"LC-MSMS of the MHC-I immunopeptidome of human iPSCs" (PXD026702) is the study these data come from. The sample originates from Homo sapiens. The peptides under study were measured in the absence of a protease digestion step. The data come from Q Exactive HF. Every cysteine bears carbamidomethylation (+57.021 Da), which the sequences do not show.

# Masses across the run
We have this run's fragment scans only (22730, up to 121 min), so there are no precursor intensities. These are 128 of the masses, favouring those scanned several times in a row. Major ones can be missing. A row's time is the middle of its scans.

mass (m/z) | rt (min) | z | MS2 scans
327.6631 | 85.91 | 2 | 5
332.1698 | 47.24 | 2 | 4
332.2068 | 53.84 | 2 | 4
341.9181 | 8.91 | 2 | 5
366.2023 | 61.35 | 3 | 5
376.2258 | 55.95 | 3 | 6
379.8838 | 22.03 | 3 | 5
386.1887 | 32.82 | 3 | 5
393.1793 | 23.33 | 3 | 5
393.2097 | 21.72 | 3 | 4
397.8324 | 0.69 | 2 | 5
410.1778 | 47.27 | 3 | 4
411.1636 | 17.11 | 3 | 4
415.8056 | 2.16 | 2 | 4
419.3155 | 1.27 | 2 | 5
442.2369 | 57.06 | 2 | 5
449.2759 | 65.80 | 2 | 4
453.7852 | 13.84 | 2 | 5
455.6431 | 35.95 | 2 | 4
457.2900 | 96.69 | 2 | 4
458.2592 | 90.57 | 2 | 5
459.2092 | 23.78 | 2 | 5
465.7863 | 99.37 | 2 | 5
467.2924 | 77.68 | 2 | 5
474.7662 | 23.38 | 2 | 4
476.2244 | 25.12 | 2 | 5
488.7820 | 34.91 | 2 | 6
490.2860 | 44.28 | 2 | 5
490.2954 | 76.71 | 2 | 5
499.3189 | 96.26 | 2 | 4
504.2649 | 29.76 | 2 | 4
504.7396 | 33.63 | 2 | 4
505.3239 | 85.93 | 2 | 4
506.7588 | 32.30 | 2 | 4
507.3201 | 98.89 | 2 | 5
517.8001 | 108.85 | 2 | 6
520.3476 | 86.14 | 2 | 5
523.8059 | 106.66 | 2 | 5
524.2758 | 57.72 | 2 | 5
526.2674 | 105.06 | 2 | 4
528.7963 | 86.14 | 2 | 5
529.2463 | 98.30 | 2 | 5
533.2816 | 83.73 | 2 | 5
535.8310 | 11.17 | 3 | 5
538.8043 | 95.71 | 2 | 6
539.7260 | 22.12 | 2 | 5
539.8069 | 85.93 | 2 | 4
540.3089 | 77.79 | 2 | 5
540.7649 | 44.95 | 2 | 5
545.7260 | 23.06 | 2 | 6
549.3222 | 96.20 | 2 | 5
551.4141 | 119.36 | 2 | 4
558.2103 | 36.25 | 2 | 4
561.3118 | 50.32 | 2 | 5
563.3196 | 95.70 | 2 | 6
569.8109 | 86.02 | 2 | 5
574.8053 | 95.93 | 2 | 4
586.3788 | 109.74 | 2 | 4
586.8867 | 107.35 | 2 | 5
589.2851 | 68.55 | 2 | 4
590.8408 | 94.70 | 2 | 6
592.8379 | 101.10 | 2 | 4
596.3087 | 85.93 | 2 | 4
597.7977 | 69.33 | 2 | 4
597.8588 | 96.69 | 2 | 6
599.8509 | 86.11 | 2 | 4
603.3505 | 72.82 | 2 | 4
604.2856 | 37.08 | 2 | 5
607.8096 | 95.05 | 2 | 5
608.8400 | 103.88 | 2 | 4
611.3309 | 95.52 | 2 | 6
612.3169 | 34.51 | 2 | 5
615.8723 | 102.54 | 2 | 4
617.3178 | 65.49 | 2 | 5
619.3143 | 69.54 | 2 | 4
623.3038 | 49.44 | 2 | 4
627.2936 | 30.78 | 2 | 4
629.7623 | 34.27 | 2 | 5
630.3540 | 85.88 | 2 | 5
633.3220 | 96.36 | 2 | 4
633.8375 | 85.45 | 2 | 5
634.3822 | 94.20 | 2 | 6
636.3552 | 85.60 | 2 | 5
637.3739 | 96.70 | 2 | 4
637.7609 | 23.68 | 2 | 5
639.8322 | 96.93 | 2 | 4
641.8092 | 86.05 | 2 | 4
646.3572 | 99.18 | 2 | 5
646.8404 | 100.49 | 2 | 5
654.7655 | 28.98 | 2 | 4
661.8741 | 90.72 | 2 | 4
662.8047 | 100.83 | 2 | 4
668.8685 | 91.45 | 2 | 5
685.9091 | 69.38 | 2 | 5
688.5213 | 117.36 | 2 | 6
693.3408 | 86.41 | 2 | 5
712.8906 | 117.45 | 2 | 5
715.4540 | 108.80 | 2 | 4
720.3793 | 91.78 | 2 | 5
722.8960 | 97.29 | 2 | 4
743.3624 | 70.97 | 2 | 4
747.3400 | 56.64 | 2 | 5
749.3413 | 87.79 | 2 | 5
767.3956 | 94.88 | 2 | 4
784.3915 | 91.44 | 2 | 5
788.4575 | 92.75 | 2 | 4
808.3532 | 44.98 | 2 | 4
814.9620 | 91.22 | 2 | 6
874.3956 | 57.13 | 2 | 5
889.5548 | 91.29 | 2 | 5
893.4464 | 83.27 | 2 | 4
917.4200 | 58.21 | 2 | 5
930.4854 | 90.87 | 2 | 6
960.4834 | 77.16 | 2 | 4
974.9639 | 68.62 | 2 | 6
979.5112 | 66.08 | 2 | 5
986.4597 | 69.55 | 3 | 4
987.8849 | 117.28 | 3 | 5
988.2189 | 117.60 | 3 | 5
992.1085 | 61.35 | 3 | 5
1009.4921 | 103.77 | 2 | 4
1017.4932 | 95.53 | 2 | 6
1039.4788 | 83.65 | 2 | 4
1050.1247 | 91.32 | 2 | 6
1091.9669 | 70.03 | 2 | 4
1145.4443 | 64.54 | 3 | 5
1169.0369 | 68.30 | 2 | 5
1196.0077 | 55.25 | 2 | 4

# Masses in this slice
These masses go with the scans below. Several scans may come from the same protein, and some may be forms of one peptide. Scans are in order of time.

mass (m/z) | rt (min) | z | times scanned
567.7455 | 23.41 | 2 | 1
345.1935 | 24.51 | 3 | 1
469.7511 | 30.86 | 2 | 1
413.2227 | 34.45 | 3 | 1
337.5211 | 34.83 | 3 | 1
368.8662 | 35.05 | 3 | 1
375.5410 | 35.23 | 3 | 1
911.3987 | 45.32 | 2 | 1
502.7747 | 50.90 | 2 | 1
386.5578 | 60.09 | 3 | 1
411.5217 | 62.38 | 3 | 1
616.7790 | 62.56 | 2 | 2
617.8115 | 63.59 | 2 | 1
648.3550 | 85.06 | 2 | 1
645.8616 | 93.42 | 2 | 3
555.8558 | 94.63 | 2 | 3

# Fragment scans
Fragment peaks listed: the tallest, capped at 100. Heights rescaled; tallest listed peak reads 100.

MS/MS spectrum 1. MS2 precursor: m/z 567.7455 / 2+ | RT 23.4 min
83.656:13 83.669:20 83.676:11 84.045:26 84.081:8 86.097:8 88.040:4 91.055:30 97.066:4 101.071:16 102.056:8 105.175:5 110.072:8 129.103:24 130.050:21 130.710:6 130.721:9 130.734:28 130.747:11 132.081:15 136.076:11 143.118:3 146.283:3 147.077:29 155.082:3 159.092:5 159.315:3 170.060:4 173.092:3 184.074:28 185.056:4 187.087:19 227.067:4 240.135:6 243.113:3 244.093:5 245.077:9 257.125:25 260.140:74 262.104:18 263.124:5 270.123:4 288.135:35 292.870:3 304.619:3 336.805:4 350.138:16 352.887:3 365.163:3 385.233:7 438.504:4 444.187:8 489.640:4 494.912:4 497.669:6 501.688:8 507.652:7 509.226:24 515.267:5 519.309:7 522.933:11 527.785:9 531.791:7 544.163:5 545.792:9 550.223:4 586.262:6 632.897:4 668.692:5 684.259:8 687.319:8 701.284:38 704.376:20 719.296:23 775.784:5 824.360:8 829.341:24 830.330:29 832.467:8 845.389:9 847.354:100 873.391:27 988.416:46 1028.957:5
Marked peaks:
- y1 +Q, 147.077
- y2 +D, 262.104
- y6, 719.296
- y7 +Q, 847.354
- b2 +TW, 288.135
- b5 +QRD, 687.319
- b7 +GE, 873.391
- b8 +D, 988.416
- y1-NH3, 130.050
- y2-H2O, 244.093
- y2-NH3, 245.077
- y6-H2O, 701.284
- y7-H2O, 829.341
- y7-NH3, 830.330
- b2-H2O, 270.123
- a2, 260.140
- a7, 845.389
- Imm-E-H2O, 84.045
- Imm-D, 88.040
- Imm-Q, 101.071
- Imm-E, 102.056
- Imm-W, 159.092
ID: TWQRDGEDQ
Reliability: confident, 99%

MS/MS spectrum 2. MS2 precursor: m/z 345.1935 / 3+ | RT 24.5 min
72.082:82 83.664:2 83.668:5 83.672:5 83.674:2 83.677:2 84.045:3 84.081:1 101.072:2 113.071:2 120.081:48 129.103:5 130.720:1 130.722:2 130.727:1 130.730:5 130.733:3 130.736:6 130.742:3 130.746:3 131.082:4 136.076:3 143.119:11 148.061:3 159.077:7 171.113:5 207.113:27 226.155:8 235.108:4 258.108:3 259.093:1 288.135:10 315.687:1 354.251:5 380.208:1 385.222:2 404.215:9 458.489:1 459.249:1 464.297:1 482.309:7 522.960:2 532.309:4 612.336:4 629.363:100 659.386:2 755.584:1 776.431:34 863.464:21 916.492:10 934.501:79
Marked peaks:
- y1 +E, 148.061
- y3 +KQ, 404.215
- y4 +K, 532.309
- y5 +P, 629.363
- y6 +F, 776.431
- y7 +S, 863.464
- y8 +A, 934.501
- b2 +VA, 171.113
- b6²⁺, 315.687
- y2-H2O, 258.108
- y2-NH3, 259.093
- y5-NH3, 612.336
- y6-NH3²⁺, 380.208
- y8-H2O, 916.492
- a2, 143.119
- internal AS-CO, 131.082
- internal AS, 159.077
- internal SF-CO, 207.113
- internal PK, 226.155
- internal SF, 235.108
- internal PKK, 354.251
- internal PKKQ, 482.309
- Imm-V, 72.082
- Imm-E-H2O, 84.045
- Imm-K-NH3, 84.081
- Imm-Q, 101.072
- Imm-F, 120.081
ID: VASFPKKQE
Reliability: confident, 99%

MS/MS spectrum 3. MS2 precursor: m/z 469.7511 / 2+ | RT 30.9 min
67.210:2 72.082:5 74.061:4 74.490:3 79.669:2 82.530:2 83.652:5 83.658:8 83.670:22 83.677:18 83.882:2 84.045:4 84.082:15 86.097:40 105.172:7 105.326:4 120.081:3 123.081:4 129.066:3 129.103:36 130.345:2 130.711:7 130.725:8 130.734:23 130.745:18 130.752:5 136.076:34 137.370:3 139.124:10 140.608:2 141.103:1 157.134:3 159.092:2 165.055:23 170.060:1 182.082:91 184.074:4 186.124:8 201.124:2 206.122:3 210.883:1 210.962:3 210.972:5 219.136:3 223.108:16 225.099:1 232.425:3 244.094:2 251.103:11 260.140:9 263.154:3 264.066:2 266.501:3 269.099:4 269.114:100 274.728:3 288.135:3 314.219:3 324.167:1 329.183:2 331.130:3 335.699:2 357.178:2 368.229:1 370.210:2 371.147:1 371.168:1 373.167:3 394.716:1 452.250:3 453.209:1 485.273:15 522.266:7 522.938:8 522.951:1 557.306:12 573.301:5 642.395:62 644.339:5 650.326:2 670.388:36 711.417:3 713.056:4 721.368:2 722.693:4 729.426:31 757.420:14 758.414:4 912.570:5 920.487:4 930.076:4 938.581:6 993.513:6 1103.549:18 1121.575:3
Marked peaks:
- y1 +Y, 182.082
- y2 +S, 269.114
- b2 +GK, 186.124
- b3 +K, 314.219
- b6 +GDA, 557.306
- b7 +I, 670.388
- b7²⁺, 335.699
- b8 +S, 757.420
- y2-H2O, 251.103
- b8-H2O²⁺, 370.210
- a7, 642.395
- a8, 729.426
- internal GDA, 244.094
- internal GDAI, 357.178
- Imm-K-NH3, 84.082
- Imm-L/I, 86.097
- Imm-Y, 136.076
ID: GKKGDAISY
Reliability: confident, 99%

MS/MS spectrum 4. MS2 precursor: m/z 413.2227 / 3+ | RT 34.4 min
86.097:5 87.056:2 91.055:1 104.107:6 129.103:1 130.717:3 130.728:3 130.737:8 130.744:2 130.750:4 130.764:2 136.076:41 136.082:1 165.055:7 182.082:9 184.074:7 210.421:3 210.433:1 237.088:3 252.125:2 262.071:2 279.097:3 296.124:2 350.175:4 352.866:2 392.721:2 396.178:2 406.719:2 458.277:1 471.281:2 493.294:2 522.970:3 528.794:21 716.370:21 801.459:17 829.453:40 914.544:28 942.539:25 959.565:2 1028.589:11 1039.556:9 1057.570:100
Marked peaks:
- y1 +Y, 182.082
- y2 +N, 296.124
- b5, 716.370
- b6 +L, 829.453
- b7 +I, 942.539
- b8²⁺ +N, 528.794
- y2-NH3, 279.097
- b5-NH3²⁺, 350.175
- b6-NH3²⁺, 406.719
- b8-NH3, 1039.556
- a6, 801.459
- a7, 914.544
- Imm-L/I, 86.097
- Imm-N, 87.056
- Imm-Y, 136.076
ID: RHREHLINY
Reliability: confident, 99%

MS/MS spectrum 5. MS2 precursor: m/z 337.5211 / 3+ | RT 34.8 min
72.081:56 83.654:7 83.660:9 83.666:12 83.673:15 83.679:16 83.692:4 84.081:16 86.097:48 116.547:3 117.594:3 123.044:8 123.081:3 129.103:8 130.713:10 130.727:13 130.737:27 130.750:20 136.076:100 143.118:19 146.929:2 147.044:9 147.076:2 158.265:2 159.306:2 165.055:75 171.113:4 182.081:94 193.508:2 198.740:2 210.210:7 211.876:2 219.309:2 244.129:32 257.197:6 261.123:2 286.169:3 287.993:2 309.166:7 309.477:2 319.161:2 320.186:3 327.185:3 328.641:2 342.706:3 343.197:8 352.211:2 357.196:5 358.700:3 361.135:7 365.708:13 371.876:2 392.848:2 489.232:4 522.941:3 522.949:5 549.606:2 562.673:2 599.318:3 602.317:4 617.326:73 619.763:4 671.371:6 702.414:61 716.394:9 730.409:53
Marked peaks:
- y1 +Y, 182.081
- b2 +KK, 257.197
- b2²⁺, 129.103
- b6, 617.326
- b6²⁺, 309.166
- b7 +I, 730.409
- b7²⁺, 365.708
- b6-H2O, 599.318
- b7-NH3²⁺, 357.196
- a7, 702.414
- internal SSGE, 361.135
- Imm-V, 72.081
- Imm-K-NH3, 84.081
- Imm-L/I, 86.097
- Imm-Y, 136.076
ID: KKSSGEIVY
Reliability: probable, 90%

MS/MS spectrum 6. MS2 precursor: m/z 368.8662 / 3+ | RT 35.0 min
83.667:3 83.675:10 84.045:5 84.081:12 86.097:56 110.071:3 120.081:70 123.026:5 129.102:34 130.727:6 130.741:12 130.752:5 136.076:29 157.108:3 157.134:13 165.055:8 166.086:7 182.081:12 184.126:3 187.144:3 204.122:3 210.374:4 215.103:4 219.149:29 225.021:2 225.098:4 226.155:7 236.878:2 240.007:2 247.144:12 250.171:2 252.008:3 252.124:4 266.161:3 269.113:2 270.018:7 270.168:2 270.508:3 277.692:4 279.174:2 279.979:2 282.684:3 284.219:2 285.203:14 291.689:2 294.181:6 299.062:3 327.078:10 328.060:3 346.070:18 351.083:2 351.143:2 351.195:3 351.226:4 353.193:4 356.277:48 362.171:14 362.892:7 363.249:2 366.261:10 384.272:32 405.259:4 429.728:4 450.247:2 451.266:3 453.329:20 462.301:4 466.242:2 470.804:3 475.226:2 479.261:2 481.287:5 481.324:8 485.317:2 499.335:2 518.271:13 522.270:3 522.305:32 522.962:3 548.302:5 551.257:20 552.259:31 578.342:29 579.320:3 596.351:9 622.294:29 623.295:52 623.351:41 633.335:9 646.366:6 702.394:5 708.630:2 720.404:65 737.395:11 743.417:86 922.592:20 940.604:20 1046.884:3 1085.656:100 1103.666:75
Marked peaks:
- y1 +F, 166.086
- y2 +K, 294.181
- y4 +SH, 518.271
- y5 +K, 646.366
- y6 +P, 743.417
- y7²⁺ +D, 429.728
- y8²⁺ +V, 479.261
- b2 +FV, 247.144
- b3 +D, 362.171
- a2, 219.149
- Imm-K-NH3, 84.081
- Imm-H, 110.071
- Imm-F, 120.081
ID: FVDPKSHKF
Reliability: confident, 99%

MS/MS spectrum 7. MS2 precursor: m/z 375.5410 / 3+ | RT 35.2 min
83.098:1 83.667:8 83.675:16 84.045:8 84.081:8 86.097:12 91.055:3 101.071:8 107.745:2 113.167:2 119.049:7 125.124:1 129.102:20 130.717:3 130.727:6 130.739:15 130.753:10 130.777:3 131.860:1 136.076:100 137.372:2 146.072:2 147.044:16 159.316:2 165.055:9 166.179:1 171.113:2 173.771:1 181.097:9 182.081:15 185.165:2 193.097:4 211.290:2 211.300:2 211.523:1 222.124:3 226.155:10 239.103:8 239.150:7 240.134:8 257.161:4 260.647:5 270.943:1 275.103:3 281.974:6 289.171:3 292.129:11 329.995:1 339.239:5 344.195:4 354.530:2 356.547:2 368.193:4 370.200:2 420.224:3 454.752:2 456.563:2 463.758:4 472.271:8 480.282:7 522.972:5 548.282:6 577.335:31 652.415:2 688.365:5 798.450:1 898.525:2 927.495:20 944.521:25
Marked peaks:
- y1 +Y, 182.081
- y2 +G, 239.103
- y4 +KI, 480.282
- y5 +P, 577.335
- y5²⁺, 289.171
- b2 +YQ, 292.129
- b3 +K, 420.224
- b4 +Q, 548.282
- b8²⁺, 472.271
- y6-NH3, 688.365
- y8-NH3, 944.521
- b2-NH3, 275.103
- b8-NH3²⁺, 463.758
- internal IG, 171.113
- internal PK, 226.155
- internal QK, 257.161
- internal PKI, 339.239
- Imm-Q-NH3, 84.045
- Imm-K-NH3, 84.081
- Imm-L/I, 86.097
- Imm-Q, 101.071
- Imm-Y, 136.076
ID: YQKQPKIGY
Reliability: confident, 99%

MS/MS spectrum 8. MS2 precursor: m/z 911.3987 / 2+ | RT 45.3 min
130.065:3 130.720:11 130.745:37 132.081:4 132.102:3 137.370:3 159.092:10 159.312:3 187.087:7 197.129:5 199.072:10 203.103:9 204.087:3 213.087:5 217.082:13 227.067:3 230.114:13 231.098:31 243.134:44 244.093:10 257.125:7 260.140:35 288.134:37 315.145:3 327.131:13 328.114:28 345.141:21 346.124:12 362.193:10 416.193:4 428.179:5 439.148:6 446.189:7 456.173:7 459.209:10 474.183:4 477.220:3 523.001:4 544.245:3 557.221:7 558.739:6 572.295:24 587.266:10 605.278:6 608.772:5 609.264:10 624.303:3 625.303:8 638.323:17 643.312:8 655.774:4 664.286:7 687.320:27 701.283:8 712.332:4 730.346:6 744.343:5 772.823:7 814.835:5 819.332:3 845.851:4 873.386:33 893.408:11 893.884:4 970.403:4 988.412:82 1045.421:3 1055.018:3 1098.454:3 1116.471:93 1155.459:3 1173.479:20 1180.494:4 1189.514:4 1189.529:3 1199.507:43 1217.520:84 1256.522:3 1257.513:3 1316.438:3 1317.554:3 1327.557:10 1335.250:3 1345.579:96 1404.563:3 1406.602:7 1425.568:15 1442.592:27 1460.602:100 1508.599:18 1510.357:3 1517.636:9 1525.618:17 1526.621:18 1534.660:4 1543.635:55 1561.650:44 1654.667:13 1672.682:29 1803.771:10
Relative to scan 1, the neutral mass is about 687.31 Da heavier. Shared peaks include that scan's b2, b5, b7 and b8. Moved by the same mass: scan 1's y6 to 1406.602 (y12 here), y7 to 1534.660 (y13 here).
Marked peaks:
- y1 +L, 132.102
- y3 +TE, 362.193
- y4 +D, 477.220
- y5 +Q, 605.278
- y12, 1406.602
- y13 +Q, 1534.660
- b2 +TW, 288.134
- b3 +Q, 416.193
- b4 +R, 572.295
- b5 +D, 687.320
- b6 +G, 744.343
- b7 +E, 873.386
- b8 +D, 988.412
- b9 +Q, 1116.471
- b9²⁺, 558.739
- b10 +T, 1217.520
- b10²⁺, 609.264
- b11 +Q, 1345.579
- b12 +D, 1460.602
- b13 +T, 1561.650
- b14²⁺ +E, 845.851
- y2-H2O, 243.134
- y4-H2O, 459.209
- y5-H2O, 587.266
- y13-NH3, 1517.636
- b8-H2O, 970.403
- b9-H2O, 1098.454
- b10-H2O, 1199.507
- b11-H2O, 1327.557
- b11-H2O²⁺, 664.286
- b12-H2O, 1442.592
- b13-H2O, 1543.635
- b13-NH3²⁺, 772.823
- b14-H2O, 1672.682
- a2, 260.140
- a10, 1189.529
- internal DT-H2O, 199.072
- internal TE-CO, 203.103
- internal TE-H2O, 213.087
- internal DT, 217.082
- internal QT, 230.114
- internal TE, 231.098
- internal DQ, 244.093
- internal WQ, 315.145
- internal DQT-H2O, 327.131
- internal DTE-H2O, 328.114
- internal DQT, 345.141
- internal DTE, 346.124
- internal TQDT, 446.189
- internal EDQT, 474.183
- Imm-W, 159.092
ID: TWQRDGEDQTQDTEL
Reliability: confident, 99%

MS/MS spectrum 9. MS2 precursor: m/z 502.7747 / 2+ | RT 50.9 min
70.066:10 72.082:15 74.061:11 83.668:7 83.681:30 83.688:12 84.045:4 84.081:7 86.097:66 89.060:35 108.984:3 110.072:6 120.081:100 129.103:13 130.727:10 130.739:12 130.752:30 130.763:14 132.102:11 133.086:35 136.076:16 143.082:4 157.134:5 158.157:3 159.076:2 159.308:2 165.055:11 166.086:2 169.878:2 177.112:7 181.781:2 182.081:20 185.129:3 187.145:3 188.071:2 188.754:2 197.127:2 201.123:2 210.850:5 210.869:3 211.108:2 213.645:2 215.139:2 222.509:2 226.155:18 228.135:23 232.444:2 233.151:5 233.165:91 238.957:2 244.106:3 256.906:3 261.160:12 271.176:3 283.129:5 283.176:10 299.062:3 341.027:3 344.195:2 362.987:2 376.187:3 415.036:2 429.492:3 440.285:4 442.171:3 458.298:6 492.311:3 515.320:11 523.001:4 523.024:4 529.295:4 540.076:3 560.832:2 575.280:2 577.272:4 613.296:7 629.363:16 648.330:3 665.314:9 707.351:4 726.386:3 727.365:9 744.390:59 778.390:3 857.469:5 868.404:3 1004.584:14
Marked peaks:
- y1 +I, 132.102
- y2 +T, 233.151
- y4 +PK, 458.298
- y5 +G, 515.320
- y6 +N, 629.363
- y7 +D, 744.390
- y8 +L, 857.469
- b2 +FL, 261.160
- b3 +D, 376.187
- y2-H2O, 215.139
- y4-H2O, 440.285
- y7-NH3, 727.365
- a2, 233.165
- internal PK, 226.155
- internal GPK, 283.176
- Imm-P, 70.066
- Imm-T, 74.061
- Imm-K-NH3, 84.081
- Imm-L/I, 86.097
- Imm-F, 120.081
ID: FLDNGPKTI
Reliability: confident, 99%

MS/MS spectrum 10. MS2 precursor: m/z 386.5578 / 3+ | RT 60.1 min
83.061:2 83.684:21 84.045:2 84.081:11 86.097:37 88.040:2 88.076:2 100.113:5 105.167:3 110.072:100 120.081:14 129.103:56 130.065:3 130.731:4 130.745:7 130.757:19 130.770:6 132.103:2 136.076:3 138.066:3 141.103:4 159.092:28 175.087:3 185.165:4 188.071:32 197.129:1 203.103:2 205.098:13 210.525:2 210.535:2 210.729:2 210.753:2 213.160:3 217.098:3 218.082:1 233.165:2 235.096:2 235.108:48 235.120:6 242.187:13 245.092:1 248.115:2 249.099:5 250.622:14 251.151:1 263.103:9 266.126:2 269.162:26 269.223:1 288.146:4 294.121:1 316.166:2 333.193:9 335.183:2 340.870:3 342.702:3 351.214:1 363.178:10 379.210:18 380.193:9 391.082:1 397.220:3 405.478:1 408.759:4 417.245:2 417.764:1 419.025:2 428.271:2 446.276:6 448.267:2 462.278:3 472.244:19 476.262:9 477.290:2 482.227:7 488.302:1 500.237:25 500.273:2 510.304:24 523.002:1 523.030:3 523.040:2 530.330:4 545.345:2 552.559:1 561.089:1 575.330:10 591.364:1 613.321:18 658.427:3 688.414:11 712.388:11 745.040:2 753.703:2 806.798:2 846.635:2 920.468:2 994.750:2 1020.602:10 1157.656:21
Marked peaks:
- y1 +W, 205.098
- y2 +K, 333.193
- y3 +L, 446.276
- y4 +V, 545.345
- y5 +L, 658.427
- y8²⁺ +AGH, 462.278
- y9 +P, 1020.602
- y9³⁺, 340.870
- b2 +HP, 235.120
- b4 +AG, 363.178
- b5 +H, 500.237
- b5²⁺, 250.622
- b6 +L, 613.321
- b7 +V, 712.388
- b9²⁺ +LK, 477.290
- y2-NH3, 316.166
- b3-H2O, 288.146
- b5-H2O, 482.227
- a4, 335.183
- a5, 472.244
- precursor, 1157.656
- internal AGH, 266.126
- internal AGHL, 379.210
- internal PAGHL, 476.262
- internal PAGHLV, 575.330
- Imm-K-NH3, 84.081
- Imm-L/I, 86.097
- Imm-H, 110.072
- Imm-W, 159.092
ID: HPAGHLVLKW
Reliability: confident, 99%

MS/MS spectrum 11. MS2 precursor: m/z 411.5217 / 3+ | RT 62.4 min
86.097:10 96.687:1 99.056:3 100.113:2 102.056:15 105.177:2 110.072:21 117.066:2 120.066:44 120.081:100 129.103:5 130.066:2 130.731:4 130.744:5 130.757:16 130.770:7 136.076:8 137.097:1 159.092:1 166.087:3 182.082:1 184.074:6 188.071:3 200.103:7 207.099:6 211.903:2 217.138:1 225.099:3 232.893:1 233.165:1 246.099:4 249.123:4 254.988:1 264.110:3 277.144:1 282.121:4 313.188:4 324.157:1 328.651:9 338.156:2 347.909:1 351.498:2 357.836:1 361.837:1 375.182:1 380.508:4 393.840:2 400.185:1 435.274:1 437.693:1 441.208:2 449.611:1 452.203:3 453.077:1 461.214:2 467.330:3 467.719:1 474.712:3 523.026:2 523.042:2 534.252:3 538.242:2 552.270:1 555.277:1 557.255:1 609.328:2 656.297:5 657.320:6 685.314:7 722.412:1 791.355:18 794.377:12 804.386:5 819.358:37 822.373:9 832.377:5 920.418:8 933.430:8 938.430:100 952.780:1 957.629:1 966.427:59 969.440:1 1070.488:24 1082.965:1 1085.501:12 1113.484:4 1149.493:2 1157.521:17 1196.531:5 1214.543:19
Marked peaks:
- y1 +T, 120.066
- b3 +GSH, 282.121
- b6 +SMR, 656.297
- b6²⁺, 328.651
- b7 +Y, 819.358
- b8 +F, 966.427
- b9 +F, 1113.484
- b9²⁺, 557.255
- y1-H2O, 102.056
- y2-H2O, 249.123
- y7-H2O, 933.430
- y8-H2O, 1070.488
- y9-H2O, 1157.521
- b3-H2O, 264.110
- b8-H2O²⁺, 474.712
- a2, 117.066
- a8, 938.430
- a9, 1085.501
- internal SH, 225.099
- internal SMR, 375.182
- internal SMRY, 538.242
- Imm-H, 110.072
- Imm-F, 120.081
- Imm-Y, 136.076
ID: GSHSMRYFFT
Reliability: confident, 99%

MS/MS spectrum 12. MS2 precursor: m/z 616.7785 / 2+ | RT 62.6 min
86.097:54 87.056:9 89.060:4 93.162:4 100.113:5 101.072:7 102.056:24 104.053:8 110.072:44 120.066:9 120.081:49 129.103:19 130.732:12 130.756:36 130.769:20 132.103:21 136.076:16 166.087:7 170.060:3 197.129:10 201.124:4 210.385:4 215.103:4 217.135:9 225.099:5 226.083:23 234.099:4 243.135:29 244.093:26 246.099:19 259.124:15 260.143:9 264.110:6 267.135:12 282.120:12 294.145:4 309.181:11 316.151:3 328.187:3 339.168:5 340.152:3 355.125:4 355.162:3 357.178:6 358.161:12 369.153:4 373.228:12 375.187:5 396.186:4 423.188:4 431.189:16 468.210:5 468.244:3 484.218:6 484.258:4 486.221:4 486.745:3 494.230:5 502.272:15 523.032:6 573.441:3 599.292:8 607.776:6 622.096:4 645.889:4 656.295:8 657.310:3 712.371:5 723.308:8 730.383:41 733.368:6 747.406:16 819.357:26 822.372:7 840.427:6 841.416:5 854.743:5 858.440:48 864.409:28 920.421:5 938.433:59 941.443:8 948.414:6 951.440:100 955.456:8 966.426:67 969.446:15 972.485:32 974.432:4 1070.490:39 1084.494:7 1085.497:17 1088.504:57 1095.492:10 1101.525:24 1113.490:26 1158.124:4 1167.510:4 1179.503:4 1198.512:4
The same neutral mass as scan 11, at another charge and at about the same time. The peaks in common include scan 11's b3, b6, b7, b8, b9 and y1.
Marked peaks:
- y1 +T, 120.066
- y2 +F, 267.135
- y5 +RYF, 733.368
- y6 +M, 864.409
- y7 +S, 951.440
- y8 +H, 1088.504
- b3 +GSH, 282.120
- b4 +S, 369.153
- b6 +MR, 656.295
- b7 +Y, 819.357
- b8 +F, 966.426
- b9 +F, 1113.490
- y1-H2O, 102.056
- y8-H2O, 1070.490
- b3-H2O, 264.110
- b8-H2O, 948.414
- b9-H2O, 1095.492
- a8, 938.433
- a9, 1085.497
- precursor-H2O²⁺, 607.776
- Imm-M, 104.053
- Imm-H, 110.072
- Imm-F, 120.081
- Imm-Y, 136.076
ID: GSHSMRYFFT
Reliability: confident, 99%
Probable co-eluting peptide: KMIEDLQNEL, charge 2, m/z 616.81; its peaks: y1 132.103, b2 260.143, b3 373.228, y3 375.187, b4 502.272, b6 730.383, b7 858.440, b8 972.485, b9 1101.525

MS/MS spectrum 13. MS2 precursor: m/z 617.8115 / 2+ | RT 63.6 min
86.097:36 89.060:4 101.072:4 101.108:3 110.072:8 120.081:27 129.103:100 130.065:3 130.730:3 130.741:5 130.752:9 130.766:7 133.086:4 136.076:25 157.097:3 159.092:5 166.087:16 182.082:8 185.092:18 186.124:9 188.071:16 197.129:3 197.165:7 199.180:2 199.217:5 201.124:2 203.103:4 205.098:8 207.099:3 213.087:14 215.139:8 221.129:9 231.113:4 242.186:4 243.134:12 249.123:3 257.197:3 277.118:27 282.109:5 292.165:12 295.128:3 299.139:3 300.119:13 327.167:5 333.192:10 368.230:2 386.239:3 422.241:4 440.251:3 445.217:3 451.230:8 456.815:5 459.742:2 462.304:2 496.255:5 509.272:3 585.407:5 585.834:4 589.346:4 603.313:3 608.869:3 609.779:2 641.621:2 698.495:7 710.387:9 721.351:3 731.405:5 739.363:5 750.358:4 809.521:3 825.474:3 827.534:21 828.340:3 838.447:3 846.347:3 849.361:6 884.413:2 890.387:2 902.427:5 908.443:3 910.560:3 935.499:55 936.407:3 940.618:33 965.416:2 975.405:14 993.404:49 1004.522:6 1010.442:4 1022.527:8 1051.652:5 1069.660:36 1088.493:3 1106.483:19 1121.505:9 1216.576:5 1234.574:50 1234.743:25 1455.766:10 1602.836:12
Marked peaks:
- y1 +W, 205.098
- y2 +K, 333.192
- y3 +Y, 496.255
- y5 +TI, 710.387
- y6 +Q, 838.447
- y7 +P, 935.499
- y8 +S, 1022.527
- b2 +DP, 213.087
- b3 +S, 300.119
- b7, 739.363
- b8 +Y, 902.427
- y7-NH3²⁺, 459.742
- y8-H2O, 1004.522
- b3-H2O, 282.109
- b7-H2O, 721.351
- b8-H2O, 884.413
- a2, 185.092
- internal PQT, 327.167
- internal PQTI, 440.251
- internal PQTIY, 603.313
- internal PQTIYK, 731.405
- Imm-L/I, 86.097
- Imm-Q, 101.072
- Imm-K, 101.108
- Imm-Y, 136.076
- Imm-W, 159.092
ID: DPSPQTIYKW
Reliability: confident, 99%
Probable co-eluting peptide: KKKTVIEIEF, charge 2, m/z 617.87; its peaks: y1 166.087, b2 257.197, y2 295.128, b5 585.407, b6 698.495, b7 827.534, b8 940.618, b9 1069.660

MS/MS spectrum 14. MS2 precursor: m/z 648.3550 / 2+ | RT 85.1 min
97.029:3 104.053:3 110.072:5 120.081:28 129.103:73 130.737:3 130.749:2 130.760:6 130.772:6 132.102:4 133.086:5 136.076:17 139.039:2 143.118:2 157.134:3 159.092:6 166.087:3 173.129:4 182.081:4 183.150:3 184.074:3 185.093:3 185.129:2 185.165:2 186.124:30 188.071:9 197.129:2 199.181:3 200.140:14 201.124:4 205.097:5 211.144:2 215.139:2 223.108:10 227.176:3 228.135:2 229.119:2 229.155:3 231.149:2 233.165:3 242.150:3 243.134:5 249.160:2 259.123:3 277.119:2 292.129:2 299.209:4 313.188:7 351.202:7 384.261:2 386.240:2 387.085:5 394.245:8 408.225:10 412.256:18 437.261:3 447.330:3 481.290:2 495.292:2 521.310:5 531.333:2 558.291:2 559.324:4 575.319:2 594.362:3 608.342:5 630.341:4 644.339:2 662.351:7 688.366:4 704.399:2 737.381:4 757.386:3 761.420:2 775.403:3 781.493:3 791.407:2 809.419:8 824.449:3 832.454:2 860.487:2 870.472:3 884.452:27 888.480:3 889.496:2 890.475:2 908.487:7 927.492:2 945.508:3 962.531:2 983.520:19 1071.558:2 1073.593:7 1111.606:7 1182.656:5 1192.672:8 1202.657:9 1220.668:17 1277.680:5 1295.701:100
Marked peaks:
- y2 +FG, 223.108
- y3 +K, 351.202
- y4 +G, 408.225
- y5 +I, 521.310
- y6 +S, 608.342
- y7 +E, 737.381
- y8 +F, 884.452
- y9 +V, 983.520
- y10 +K, 1111.606
- y11 +A, 1182.656
- b2 +[Acetyl]-AA, 185.093
- b3 +K, 313.188
- b4 +V, 412.256
- b5 +F, 559.324
- b6 +E, 688.366
- b7 +S, 775.403
- b8 +I, 888.480
- b9 +G, 945.508
- b10 +K, 1073.593
- b11 +F, 1220.668
- y2-H2O, 205.097
- b4-H2O, 394.245
- b7-H2O, 757.386
- b8-H2O, 870.472
- b9-H2O, 927.492
- b11-H2O, 1202.657
- a4, 384.261
- a5, 531.333
- a8, 860.487
- a11, 1192.672
- precursor, 1295.701
- internal AKV, 299.209
- internal SIGK, 386.240
- Imm-F, 120.081
ID: [Acetyl]-AAKVFESIGKFG
Reliability: confident, 99%

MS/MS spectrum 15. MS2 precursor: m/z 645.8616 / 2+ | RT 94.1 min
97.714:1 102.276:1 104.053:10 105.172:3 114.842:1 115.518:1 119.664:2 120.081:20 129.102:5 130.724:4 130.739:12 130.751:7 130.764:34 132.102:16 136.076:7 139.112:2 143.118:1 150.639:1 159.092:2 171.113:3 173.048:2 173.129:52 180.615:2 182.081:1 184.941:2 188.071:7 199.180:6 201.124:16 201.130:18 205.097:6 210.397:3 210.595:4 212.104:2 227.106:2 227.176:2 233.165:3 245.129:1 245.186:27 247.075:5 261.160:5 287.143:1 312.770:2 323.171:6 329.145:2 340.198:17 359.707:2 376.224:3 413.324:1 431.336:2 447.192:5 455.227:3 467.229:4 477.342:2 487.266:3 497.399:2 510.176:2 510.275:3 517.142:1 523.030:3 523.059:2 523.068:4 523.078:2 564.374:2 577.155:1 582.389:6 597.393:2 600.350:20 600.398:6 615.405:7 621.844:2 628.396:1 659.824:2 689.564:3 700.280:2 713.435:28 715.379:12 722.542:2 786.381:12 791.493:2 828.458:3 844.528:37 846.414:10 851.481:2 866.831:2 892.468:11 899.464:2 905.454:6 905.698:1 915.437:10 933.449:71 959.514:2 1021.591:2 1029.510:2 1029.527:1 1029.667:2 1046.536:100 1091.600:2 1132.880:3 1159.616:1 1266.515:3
Marked peaks:
- y1 +L, 132.102
- y2 +L, 245.186
- y7, 844.528
- b2 +SL, 201.124
- b4 +MD, 447.192
- b7 +PNK, 786.381
- b8 +F, 933.449
- b8²⁺, 467.229
- b9 +L, 1046.536
- b10 +L, 1159.616
- y2-H2O, 227.176
- b8-H2O, 915.437
- b9-NH3, 1029.510
- a2, 173.129
- a8, 905.454
- internal PN, 212.104
- internal FL-CO, 233.165
- internal MD, 247.075
- internal FL, 261.160
- internal PNK, 340.198
- internal DPNK, 455.227
- internal PNKF, 487.266
- internal PNKFL, 600.350
- internal PNKFLL, 713.435
- Imm-M, 104.053
- Imm-F, 120.081
ID: SLMDPNKFLLL
Reliability: confident, 99%

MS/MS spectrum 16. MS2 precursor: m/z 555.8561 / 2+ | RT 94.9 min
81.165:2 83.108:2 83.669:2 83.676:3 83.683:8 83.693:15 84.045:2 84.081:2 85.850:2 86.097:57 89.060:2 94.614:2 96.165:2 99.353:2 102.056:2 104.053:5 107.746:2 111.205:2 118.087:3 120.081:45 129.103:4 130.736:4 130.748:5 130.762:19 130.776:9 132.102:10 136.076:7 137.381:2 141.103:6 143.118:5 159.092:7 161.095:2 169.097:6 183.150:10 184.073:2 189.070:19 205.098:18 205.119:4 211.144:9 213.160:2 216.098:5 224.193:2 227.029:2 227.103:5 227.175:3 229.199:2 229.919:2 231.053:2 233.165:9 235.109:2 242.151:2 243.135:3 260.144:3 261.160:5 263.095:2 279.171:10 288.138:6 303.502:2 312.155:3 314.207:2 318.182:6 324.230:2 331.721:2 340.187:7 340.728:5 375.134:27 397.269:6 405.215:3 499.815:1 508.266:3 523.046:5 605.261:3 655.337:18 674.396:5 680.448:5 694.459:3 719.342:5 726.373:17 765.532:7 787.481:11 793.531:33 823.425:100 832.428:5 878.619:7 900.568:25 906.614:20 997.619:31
Marked peaks:
- y1 +W, 205.098
- y2 +L, 318.182
- y5 +RTV, 674.396
- y6 +L, 787.481
- y7 +L, 900.568
- y8 +P, 997.619
- b2 +LP, 211.144
- b3 +L, 324.230
- b6 +LRT, 694.459
- b7 +V, 793.531
- b7²⁺, 397.269
- b8 +L, 906.614
- a2, 183.150
- a7, 765.532
- a8, 878.619
- internal TVL, 314.207
- internal PLLRTV, 680.448
- Imm-L/I, 86.097
- Imm-W, 159.092
ID: LPLLRTVLW
Reliability: confident, 99%

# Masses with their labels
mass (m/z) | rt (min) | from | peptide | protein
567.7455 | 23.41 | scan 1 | TWQRDGEDQ | HLA-A (or a close relative)
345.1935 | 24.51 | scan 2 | VASFPKKQE | COX7A2
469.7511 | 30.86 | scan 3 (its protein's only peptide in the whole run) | GKKGDAISY | CACFD1 (rests on one peptide)
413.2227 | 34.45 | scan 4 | RHREHLINY | TMEM41B
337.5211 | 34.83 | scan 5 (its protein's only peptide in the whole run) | KKSSGEIVY | RPL18A (rests on one peptide)
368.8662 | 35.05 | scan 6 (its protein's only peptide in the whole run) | FVDPKSHKF | VANGL2 (rests on one peptide)
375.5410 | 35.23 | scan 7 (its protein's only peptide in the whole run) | YQKQPKIGY | INTS3 (rests on one peptide)
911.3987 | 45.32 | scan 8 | TWQRDGEDQTQDTEL | HLA-A (or a close relative)
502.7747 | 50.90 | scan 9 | FLDNGPKTI | EIF4G2
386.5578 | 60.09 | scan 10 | HPAGHLVLKW | PUM3
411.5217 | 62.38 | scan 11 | GSHSMRYFFT | HLA-A
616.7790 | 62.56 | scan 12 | GSHSMRYFFT | HLA-A
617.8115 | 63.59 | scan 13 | DPSPQTIYKW | EIF4G2
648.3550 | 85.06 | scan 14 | [Acetyl]-AAKVFESIGKFG | PHB1
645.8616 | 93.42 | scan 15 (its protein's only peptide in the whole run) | SLMDPNKFLLL | UBR1 (rests on one peptide)
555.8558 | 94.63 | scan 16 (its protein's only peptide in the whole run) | LPLLRTVLW | EFNA4 (rests on one peptide)

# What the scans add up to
- Scans 1, 8, 11 and 12: 3 peptides of HLA class I histocompatibility antigen, A alpha chain (HLA-A, P04439). These scans cover residues 25-34 and 240-254 of its 365 residues. 2 of the peptides could also come from a close relative.
- Scans 9 and 13: 2 peptides of Eukaryotic translation initiation factor 4 gamma 2 (EIF4G2, P78344). These scans cover residues 315-323 and 744-753 of its 907 residues.